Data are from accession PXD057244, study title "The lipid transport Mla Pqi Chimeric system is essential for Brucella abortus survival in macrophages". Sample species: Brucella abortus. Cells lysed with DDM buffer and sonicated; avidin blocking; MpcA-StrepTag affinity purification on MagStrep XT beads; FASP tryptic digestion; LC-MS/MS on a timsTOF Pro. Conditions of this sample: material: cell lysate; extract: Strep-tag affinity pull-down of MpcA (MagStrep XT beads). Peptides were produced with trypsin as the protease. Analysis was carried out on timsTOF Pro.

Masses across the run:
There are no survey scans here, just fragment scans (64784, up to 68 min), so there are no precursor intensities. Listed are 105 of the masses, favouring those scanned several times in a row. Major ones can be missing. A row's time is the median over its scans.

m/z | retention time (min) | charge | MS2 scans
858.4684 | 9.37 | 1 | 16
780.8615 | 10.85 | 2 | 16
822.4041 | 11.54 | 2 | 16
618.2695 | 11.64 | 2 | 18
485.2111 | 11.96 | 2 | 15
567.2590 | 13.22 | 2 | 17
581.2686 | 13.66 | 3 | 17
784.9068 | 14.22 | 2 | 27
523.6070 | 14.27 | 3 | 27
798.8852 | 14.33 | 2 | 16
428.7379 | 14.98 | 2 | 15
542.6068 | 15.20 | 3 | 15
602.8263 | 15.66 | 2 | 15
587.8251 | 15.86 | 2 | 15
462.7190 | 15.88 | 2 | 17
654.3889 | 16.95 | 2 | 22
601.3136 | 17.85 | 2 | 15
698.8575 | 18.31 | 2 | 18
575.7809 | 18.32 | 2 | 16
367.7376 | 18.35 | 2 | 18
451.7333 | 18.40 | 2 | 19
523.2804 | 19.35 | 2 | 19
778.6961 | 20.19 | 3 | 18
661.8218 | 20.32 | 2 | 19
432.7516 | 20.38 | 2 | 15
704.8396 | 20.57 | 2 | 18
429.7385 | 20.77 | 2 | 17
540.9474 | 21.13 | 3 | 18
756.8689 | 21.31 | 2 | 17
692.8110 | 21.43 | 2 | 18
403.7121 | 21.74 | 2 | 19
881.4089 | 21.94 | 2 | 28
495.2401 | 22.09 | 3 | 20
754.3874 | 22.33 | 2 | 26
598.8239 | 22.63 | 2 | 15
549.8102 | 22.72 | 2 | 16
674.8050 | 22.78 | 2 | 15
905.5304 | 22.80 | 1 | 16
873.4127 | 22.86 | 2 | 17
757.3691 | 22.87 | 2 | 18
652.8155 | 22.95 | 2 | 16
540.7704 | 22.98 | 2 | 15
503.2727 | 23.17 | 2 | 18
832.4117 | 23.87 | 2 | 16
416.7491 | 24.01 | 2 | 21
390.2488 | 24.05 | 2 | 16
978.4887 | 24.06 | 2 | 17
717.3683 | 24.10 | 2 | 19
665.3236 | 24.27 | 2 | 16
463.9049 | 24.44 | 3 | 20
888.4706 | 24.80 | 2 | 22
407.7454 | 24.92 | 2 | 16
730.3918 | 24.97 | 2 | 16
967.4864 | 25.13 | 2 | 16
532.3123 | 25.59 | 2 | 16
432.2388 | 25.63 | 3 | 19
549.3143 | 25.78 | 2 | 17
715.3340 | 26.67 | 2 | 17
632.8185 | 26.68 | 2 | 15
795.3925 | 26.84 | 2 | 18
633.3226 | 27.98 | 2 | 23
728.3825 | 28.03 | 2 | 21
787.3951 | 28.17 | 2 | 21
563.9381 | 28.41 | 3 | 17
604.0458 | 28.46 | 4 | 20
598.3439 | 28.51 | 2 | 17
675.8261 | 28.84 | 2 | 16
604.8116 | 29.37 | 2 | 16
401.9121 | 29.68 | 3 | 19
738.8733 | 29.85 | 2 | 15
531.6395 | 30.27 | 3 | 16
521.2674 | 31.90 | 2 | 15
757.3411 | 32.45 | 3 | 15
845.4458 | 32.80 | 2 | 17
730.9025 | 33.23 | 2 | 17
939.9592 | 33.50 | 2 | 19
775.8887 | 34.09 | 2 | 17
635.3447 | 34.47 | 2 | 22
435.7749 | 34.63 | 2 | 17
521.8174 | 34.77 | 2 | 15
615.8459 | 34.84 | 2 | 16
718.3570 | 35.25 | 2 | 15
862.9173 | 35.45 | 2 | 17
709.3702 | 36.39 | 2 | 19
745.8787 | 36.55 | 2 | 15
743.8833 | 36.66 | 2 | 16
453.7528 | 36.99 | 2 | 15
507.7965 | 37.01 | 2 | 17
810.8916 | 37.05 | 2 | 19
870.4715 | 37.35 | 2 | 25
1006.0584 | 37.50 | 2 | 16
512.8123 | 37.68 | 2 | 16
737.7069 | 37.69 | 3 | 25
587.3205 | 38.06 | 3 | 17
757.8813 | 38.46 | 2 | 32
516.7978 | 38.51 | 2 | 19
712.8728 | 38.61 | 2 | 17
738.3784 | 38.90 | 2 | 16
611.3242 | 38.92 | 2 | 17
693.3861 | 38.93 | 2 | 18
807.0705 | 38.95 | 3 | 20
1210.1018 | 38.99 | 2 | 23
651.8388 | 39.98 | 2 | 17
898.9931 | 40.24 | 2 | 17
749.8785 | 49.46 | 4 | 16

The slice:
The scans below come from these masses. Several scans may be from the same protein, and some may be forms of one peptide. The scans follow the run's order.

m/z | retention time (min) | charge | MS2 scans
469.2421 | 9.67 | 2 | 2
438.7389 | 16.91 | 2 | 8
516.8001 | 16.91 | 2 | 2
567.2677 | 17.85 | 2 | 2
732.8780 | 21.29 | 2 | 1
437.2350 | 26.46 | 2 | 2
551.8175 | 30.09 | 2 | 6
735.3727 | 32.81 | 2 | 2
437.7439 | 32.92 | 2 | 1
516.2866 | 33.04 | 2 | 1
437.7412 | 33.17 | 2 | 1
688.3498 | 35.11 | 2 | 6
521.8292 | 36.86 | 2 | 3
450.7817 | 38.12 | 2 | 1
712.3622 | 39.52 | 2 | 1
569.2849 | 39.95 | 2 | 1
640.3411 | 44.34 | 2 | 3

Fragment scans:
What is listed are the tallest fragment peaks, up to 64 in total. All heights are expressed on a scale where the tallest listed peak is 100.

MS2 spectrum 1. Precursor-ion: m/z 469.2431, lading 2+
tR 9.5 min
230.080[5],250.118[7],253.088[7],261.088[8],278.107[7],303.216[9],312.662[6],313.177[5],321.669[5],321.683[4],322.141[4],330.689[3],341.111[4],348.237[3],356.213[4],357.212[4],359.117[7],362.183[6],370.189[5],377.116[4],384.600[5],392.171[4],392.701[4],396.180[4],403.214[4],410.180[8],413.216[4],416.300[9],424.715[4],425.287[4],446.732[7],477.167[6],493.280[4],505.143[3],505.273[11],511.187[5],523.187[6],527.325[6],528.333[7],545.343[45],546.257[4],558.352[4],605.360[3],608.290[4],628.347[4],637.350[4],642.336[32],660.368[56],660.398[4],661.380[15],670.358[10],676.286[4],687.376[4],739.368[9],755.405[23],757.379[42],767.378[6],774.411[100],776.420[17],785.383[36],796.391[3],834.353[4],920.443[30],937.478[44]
What each peak is:
- y2, 303.216
- y3, 416.300
- y4, 545.343
- y5, 660.368
- y5^2, 330.689
- y6, 774.411
- y5-H2O^2, 321.683
- b2-NH3, 261.088
- a2, 250.118
- precursor, 937.478
- int. ND, 230.080
Leading candidate: YNDELKR (99%)

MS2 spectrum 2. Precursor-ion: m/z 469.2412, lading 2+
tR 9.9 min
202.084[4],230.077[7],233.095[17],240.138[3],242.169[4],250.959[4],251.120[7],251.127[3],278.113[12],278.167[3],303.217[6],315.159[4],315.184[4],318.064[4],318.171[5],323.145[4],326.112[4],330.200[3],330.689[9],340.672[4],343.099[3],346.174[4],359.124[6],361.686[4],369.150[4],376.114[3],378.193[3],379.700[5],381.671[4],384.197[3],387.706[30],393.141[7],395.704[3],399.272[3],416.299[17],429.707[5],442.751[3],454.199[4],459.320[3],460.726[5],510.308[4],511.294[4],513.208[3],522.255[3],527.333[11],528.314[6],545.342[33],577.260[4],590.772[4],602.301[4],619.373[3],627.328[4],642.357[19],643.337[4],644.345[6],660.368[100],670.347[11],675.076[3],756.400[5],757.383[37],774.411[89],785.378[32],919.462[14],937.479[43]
The same precursor as scan 1 and at about the same time. The peaks in common include that scan's y2, y3, y4, y5, y5^2 and y6.
What each peak is:
- y2, 303.217
- y3, 416.299
- y4, 545.342
- y5, 660.368
- y5^2, 330.689
- y6, 774.411
- y6^2, 387.706
- b2, 278.113
- b3, 393.141
- y3-NH3, 399.272
- y4-H2O, 527.333
- y4-NH3, 528.314
- y5-H2O, 642.357
- y5-NH3, 643.337
- y6-H2O, 756.400
- y6-NH3, 757.383
- b3-NH3, 376.114
- precursor-NH3^2, 460.726
- precursor, 937.479
- int. ND-CO, 202.084
- int. ND, 230.077
Leading candidate: YNDELKR (99%)

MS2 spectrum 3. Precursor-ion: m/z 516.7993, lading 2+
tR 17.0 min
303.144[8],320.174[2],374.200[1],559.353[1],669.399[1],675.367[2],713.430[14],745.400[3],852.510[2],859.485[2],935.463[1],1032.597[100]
What each peak is: -
Leading candidate: unknown

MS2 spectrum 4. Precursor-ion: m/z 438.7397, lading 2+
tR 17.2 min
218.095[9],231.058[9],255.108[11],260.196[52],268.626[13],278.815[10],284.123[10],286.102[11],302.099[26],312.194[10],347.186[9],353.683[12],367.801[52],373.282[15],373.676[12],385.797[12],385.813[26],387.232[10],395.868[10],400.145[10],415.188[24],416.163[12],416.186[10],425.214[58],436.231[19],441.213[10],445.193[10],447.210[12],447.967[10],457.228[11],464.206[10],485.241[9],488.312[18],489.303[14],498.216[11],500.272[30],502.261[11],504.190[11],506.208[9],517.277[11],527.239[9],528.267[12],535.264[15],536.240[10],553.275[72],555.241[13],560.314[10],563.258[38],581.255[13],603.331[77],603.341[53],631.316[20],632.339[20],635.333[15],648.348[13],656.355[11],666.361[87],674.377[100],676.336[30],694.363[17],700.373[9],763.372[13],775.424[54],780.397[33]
What each peak is: -
Leading candidate: unknown

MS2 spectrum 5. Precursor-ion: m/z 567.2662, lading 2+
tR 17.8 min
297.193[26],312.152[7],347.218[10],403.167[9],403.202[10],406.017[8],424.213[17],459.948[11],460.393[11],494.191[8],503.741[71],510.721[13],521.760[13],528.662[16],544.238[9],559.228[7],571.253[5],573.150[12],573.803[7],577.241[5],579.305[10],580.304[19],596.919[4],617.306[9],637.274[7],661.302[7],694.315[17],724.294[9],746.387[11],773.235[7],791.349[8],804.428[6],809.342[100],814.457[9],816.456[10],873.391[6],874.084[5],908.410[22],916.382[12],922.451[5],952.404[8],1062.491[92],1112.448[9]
What each peak is:
- y6, 694.315
- y7, 809.342
- y8, 908.410
- y10, 1062.491
- y7-H2O, 791.349
Leading candidate: AGPVDDMTTAR (90%)

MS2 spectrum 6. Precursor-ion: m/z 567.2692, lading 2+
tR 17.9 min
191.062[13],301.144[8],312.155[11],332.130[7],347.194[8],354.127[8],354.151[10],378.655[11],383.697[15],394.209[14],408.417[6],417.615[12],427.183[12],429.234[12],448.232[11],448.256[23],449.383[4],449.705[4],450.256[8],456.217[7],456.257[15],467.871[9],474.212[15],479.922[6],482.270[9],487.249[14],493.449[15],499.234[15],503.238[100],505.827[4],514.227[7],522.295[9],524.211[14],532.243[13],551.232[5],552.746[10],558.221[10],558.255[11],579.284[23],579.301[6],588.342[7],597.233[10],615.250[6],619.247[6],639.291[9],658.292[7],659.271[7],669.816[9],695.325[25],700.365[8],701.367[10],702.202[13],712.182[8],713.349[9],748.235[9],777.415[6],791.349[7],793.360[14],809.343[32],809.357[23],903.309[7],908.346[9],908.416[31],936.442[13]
What each peak is:
- y4, 448.256
- y5, 579.284
- y7, 809.343
- y8, 908.416
- y9^2, 503.238
- y7-H2O, 791.349
- precursor-H2O^2, 558.255
- int. PVD, 312.155
- int. PVDD, 427.183
- int. PVDDM, 558.221
- int. PVDDMT, 659.271
Leading candidate: AGPVDDMTTAR (99%)

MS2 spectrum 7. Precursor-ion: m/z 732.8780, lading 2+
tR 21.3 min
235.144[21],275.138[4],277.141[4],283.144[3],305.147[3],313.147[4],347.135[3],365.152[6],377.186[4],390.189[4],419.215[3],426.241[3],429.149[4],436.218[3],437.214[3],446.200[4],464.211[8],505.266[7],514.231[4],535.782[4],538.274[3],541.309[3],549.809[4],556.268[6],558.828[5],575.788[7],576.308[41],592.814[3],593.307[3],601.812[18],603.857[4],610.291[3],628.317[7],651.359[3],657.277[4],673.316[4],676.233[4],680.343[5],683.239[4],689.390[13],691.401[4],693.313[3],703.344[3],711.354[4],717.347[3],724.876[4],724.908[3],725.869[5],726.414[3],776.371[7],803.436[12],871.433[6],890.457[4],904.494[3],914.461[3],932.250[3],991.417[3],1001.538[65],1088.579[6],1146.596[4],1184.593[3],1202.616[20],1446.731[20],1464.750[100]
What each peak is:
- y5, 505.266
- y6, 576.308
- y7, 689.390
- y8, 803.436
- y9, 904.494
- y10, 1001.538
- y11, 1088.579
- y13, 1202.616
- y13^2, 601.812
- b4, 377.186
- b5, 464.211
- b8, 776.371
- y11-H2O^2, 535.782
- y13-H2O, 1184.593
- y13-H2O^2, 592.814
- y13-NH3^2, 593.307
- b5-H2O, 446.200
- b9-H2O, 871.433
- a2, 235.144
- a5, 436.218
- precursor, 1464.750
Leading candidate: YVGGSPTNIATGTAR (99%)

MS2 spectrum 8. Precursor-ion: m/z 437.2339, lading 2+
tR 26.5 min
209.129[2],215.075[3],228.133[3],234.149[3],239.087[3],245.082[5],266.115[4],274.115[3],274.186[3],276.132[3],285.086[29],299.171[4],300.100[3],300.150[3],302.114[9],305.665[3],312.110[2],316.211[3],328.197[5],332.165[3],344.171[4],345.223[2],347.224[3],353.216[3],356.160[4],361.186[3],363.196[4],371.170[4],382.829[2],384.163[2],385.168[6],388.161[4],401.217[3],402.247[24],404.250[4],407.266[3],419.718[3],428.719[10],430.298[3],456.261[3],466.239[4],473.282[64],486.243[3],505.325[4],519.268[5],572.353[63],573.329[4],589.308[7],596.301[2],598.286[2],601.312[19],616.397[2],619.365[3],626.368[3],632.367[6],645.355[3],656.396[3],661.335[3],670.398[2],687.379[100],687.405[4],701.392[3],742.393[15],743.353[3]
What each peak is:
- y2, 274.186
- y3, 345.223
- y4, 402.247
- y5, 473.282
- y6, 572.353
- y7, 687.379
- b2, 302.114
- y3-NH3, 328.197
- y5-NH3, 456.261
- a2, 274.115
- precursor-NH3^2, 428.719
- int. VAG, 228.133
- int. VAGA, 299.171
Leading candidate: WDVAGAVR (99%)

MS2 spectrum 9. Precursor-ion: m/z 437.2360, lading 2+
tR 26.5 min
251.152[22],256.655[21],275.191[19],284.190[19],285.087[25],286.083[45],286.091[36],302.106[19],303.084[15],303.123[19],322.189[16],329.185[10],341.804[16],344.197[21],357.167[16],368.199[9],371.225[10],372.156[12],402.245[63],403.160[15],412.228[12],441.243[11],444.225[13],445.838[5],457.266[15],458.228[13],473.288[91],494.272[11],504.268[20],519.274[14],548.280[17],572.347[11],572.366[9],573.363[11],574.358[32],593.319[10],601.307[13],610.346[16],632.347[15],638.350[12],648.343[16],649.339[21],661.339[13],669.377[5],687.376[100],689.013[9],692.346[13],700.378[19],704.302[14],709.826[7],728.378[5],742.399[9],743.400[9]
Same precursor as scan 8 and at about the same time. Shared peaks include that scan's y4, y5, y6 and y7.
What each peak is:
- y4, 402.245
- y5, 473.288
- y6, 572.347
- y7, 687.376
- y7^2, 344.197
- y7-H2O, 669.377
Leading candidate: WDVAGAVR (90%)

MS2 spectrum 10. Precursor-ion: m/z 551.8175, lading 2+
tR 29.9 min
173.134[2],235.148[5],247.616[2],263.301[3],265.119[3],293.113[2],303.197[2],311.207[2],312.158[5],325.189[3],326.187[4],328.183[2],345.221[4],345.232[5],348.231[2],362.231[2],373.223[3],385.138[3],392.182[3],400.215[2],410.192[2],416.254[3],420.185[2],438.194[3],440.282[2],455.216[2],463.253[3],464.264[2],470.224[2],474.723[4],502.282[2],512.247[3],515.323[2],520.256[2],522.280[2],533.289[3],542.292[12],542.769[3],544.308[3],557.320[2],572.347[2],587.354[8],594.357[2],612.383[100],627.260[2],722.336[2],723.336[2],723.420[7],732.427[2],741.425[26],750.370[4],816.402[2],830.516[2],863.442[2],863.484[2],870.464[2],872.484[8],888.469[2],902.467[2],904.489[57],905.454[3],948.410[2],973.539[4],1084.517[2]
What each peak is:
- y5, 612.383
- y6, 741.425
- y7, 904.489
- y8^2, 502.282
- y6-H2O, 723.420
- int. YE-CO, 265.119
- int. YE, 293.113
- int. PVQ, 325.189
- int. VYE, 392.182
Leading candidate: VVYEPVQLR (99%)

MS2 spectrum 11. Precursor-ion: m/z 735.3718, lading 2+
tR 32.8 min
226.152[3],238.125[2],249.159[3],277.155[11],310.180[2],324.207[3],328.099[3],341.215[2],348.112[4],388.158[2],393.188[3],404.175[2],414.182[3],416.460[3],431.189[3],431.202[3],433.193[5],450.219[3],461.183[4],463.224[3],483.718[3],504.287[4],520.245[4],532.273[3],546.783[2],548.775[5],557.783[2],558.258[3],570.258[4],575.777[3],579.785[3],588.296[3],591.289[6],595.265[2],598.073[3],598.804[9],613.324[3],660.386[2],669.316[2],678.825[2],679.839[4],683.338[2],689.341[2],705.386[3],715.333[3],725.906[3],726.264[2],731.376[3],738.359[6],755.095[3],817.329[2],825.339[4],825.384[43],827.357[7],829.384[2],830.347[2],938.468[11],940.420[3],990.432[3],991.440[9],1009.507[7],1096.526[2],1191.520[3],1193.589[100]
What each peak is:
- y4, 463.224
- y5, 591.289
- y6, 738.359
- y7, 825.384
- y8, 938.468
- y9, 1009.507
- y10, 1096.526
- y10^2, 548.775
- y11, 1193.589
- y12^2, 678.825
- b2, 277.155
- b5, 532.273
- y11-H2O^2, 588.296
- a2, 249.159
Leading candidate: LYPSAISFQSSNR (99%)

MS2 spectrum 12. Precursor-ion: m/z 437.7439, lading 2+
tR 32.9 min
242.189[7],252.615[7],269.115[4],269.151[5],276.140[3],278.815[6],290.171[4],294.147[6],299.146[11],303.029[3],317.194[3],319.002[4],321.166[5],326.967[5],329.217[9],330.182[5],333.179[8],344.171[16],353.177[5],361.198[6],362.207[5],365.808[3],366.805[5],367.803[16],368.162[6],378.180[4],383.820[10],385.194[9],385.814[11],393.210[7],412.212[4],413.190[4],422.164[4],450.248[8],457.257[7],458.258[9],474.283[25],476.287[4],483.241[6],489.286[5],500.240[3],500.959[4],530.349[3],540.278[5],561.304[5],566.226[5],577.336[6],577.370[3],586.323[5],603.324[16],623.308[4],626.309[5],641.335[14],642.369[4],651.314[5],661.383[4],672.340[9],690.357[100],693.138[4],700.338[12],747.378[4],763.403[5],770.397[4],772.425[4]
What each peak is:
- y2, 361.198
- y3, 474.283
- y4, 603.324
- y5, 690.357
- y2-NH3, 344.171
- y3-NH3, 457.257
- y5-H2O, 672.340
Leading candidate: ALSELWR (99%)

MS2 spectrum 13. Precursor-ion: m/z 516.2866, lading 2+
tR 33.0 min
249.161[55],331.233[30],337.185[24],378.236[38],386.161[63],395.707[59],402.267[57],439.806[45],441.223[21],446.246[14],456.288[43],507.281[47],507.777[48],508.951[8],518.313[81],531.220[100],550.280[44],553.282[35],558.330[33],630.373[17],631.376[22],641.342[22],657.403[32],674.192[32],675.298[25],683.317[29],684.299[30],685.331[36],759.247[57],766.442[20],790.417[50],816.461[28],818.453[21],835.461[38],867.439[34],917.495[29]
What each peak is:
- y3, 331.233
- y4, 402.267
- y6, 630.373
- y7, 790.417
- y7^2, 395.707
- b6-H2O, 683.317
- b6-NH3, 684.299
- b8-H2O, 867.439
- precursor-H2O^2, 507.281
- precursor-NH3^2, 507.777
Leading candidate: QLC(cam)LDAALK (60%)

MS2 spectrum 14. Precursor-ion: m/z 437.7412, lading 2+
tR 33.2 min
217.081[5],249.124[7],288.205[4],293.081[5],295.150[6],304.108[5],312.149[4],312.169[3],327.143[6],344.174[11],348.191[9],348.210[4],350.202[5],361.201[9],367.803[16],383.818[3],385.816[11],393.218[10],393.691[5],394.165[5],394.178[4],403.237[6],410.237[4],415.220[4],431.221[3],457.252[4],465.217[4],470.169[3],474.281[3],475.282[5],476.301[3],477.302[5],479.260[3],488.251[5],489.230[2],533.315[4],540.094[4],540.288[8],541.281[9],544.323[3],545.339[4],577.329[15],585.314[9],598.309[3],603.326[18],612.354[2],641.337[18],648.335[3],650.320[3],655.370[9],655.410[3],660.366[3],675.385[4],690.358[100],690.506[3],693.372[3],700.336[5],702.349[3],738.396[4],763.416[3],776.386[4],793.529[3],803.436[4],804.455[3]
The same precursor as scan 12 and at about the same time. The peaks in common include that scan's y2, y3, y4 and y5.
What each peak is:
- y2, 361.201
- y3, 474.281
- y4, 603.326
- y5, 690.358
- y6, 803.436
- y2-NH3, 344.174
- y3-NH3, 457.252
- y4-H2O, 585.314
- y6-H2O^2, 393.218
Leading candidate: ALSELWR (99%)

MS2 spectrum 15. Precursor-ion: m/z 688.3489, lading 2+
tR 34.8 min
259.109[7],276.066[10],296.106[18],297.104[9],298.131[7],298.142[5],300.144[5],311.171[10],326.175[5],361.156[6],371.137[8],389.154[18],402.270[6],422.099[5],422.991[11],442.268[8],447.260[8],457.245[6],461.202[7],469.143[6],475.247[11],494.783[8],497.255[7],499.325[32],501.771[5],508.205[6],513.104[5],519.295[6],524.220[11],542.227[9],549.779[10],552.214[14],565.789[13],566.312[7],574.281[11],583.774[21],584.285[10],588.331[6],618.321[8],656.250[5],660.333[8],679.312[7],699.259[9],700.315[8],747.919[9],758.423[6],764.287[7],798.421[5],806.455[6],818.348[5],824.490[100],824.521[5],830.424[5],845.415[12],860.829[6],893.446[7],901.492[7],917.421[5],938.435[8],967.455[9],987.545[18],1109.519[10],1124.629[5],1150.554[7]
What each peak is:
- y4, 402.270
- y5, 499.325
- y8, 824.490
- y9, 987.545
- b3, 389.154
- b4, 552.214
- y10-NH3^2, 565.789
- b3-H2O, 371.137
- a3, 361.156
- a4, 524.220
- int. PEV, 326.175
Leading candidate: LDC(cam)YPEVPAALK (90%)

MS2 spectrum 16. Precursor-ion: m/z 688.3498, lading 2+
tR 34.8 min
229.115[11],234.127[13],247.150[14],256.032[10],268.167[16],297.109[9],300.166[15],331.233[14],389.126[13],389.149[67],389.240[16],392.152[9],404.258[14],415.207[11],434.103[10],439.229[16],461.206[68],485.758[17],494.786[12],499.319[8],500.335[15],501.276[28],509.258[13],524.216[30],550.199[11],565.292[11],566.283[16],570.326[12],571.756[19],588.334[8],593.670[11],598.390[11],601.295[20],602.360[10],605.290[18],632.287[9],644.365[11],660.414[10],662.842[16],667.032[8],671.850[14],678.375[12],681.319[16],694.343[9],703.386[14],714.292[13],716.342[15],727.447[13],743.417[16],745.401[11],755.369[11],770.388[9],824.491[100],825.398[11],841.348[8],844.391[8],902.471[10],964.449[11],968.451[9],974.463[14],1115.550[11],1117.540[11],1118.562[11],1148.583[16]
Same precursor as scan 15 and at about the same time. Recurring here: scan 15's b3, y5 and y8.
What each peak is:
- y3, 331.233
- y5, 499.319
- y6, 598.390
- y7, 727.447
- y8, 824.491
- b2, 229.115
- b3, 389.149
- y9-NH3^2, 485.758
- y10-H2O^2, 565.292
- int. VPA, 268.167
- int. C(cam)YPE, 550.199
Leading candidate: LDC(cam)YPEVPAALK (99%)

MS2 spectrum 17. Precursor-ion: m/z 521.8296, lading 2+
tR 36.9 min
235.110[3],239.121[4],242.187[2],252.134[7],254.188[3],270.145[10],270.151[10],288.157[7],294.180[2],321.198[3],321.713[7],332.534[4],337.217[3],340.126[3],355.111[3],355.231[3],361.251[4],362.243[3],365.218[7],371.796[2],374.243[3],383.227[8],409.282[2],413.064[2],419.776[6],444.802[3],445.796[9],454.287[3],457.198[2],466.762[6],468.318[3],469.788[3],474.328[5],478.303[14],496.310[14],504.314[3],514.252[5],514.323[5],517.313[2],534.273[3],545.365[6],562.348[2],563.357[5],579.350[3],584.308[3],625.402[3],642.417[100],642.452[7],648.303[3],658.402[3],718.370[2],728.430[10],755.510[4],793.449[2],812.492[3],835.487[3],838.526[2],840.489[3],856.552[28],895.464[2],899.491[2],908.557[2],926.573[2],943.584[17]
What each peak is: -
Leading candidate: no peptide assigned

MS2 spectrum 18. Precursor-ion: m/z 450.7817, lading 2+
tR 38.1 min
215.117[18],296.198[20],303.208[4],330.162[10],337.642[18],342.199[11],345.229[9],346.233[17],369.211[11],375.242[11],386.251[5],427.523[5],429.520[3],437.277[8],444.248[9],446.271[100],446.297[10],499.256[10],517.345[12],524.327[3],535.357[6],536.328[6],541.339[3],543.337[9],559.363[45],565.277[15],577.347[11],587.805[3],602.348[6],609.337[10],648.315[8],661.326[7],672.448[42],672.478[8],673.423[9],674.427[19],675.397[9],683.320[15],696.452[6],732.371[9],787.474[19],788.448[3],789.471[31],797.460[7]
What each peak is:
- y3, 345.229
- y4, 446.271
- y5, 559.363
- y6, 672.448
- y7, 787.474
- b3, 342.199
- y2-NH3, 215.117
- b4-H2O, 437.277
Leading candidate: LDLITIGR (99%)

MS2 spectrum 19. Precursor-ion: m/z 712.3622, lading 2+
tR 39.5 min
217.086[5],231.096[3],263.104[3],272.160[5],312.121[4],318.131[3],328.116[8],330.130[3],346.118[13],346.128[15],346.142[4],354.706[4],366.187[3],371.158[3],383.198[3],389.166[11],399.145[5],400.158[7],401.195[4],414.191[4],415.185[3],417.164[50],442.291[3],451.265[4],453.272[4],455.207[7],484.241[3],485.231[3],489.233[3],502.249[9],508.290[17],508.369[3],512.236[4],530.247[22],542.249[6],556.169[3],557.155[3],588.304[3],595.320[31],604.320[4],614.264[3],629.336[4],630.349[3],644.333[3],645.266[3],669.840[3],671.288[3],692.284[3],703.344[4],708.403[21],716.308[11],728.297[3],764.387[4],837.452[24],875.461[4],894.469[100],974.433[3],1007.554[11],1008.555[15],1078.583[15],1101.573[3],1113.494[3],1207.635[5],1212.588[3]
What each peak is:
- y3, 451.265
- y4, 508.290
- y5, 595.320
- y6, 708.403
- y6^2, 354.706
- y7, 837.452
- y8, 894.469
- y9, 1007.554
- y10, 1078.583
- y11, 1207.635
- y11^2, 604.320
- b2, 217.086
- b3, 346.128
- b4, 417.164
- b5, 530.247
- b7, 716.308
- b3-H2O, 328.116
- b4-H2O, 399.145
- b5-H2O, 512.236
- a3, 318.131
- a4, 389.166
- a5, 502.249
- precursor-H2O^2, 703.344
- int. EEA-H2O, 312.121
- int. EEA, 330.130
Leading candidate: SEEALGELSGYIR (99%)

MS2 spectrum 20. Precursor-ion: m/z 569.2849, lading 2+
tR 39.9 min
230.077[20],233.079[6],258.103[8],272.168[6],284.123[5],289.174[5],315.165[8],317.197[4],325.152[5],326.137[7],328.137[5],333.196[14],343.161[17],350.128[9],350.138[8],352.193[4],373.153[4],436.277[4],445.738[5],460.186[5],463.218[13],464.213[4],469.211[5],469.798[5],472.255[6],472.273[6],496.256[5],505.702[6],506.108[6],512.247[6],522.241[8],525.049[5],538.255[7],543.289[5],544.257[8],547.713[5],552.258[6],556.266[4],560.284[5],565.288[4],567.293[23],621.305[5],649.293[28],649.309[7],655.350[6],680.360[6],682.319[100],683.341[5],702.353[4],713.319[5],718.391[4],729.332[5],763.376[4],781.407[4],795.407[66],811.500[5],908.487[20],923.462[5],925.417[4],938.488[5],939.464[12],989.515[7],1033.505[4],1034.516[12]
What each peak is:
- y2, 333.196
- y3, 496.256
- y4, 567.293
- y5, 682.319
- y6, 795.407
- y7, 908.487
- b2, 230.077
- b3, 343.161
- y7-H2O^2, 445.738
- b3-H2O, 325.152
- b3-NH3, 326.137
- a3, 315.165
- int. LDAY, 463.218
Leading candidate: NDLLDAYWK (99%)

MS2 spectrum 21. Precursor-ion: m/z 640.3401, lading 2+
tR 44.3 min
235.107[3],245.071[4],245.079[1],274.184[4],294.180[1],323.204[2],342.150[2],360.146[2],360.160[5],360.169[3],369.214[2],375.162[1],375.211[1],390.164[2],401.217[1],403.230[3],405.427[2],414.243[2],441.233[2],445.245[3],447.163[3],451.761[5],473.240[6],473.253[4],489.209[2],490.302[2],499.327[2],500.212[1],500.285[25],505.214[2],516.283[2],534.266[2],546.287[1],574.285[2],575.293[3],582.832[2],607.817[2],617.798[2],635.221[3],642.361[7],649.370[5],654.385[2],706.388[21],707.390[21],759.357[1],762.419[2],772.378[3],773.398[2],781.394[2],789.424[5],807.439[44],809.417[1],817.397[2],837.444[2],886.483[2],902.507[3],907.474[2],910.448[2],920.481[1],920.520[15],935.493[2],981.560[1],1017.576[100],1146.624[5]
What each peak is:
- y2, 274.184
- y3, 403.230
- y5, 649.370
- y6, 706.388
- y7, 807.439
- y8, 920.520
- y9, 1017.576
- y10^2, 582.832
- b3, 360.160
- b4, 473.240
- b5, 574.285
- y7-H2O, 789.424
- y8-H2O, 902.507
- y8-H2O^2, 451.761
- y9-H2O^2, 500.285
- y10-H2O, 1146.624
- b3-H2O, 342.150
- a2, 235.107
- a4, 445.245
- int. PLTG, 369.214
- int. PLTGF, 516.283
Leading candidate: DFPLTGFVEVR (99%)

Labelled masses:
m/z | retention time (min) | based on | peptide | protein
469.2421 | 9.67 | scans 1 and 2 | YNDELKR | nuoC
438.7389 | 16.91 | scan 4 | unknown | -
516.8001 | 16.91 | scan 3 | unknown | -
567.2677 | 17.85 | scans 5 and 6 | AGPVDDMTTAR | IolC myo-catabolism protein (Q578J8)
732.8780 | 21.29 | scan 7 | YVGGSPTNIATGTAR | IolC myo-catabolism protein (Q578J8)
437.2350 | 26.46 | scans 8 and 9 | WDVAGAVR | (S)-2-haloacid dehalogenase (Q57EG9)
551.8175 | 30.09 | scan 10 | VVYEPVQLR | nuoC
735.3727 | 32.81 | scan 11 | LYPSAISFQSSNR | (S)-2-haloacid dehalogenase (Q57EG9)
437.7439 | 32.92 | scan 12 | ALSELWR | (S)-2-haloacid dehalogenase (Q57EG9)
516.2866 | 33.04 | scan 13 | QLC(cam)LDAALK (uncertain) | IolC myo-catabolism protein (Q578J8), if the peptide is right
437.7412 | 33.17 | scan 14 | ALSELWR | (S)-2-haloacid dehalogenase (Q57EG9)
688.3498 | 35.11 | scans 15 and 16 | LDC(cam)YPEVPAALK | (S)-2-haloacid dehalogenase (Q57EG9)
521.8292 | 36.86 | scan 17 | unknown | -
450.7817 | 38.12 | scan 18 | LDLITIGR | IolC myo-catabolism protein (Q578J8)
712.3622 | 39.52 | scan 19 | SEEALGELSGYIR | nuoC
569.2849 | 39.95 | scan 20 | NDLLDAYWK | (S)-2-haloacid dehalogenase (Q57EG9)
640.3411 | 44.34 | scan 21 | DFPLTGFVEVR | nuoC

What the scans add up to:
- Scans 1, 2, 10, 19 and 21: 4 peptides of NADH-quinone oxidoreductase subunit C (nuoC, Q57DU9). These scans cover residues 2-14 and 148-174 of its 202 residues.
- Scans 5, 6, 7 and 18: 3 peptides of IolC myo-catabolism protein (BruAb2_0517, Q578J8). These scans cover residues 5-12, 35-49 and 508-518 of its 646 residues. Scan 13 may belong here too.
- Scans 8, 9, 11, 12, 14, 15, 16 and 20: 5 peptides of (S)-2-haloacid dehalogenase (BruAb1_0587, Q57EG9). These scans cover residues 34-40, 83-103 and 164-184 of its 217 residues.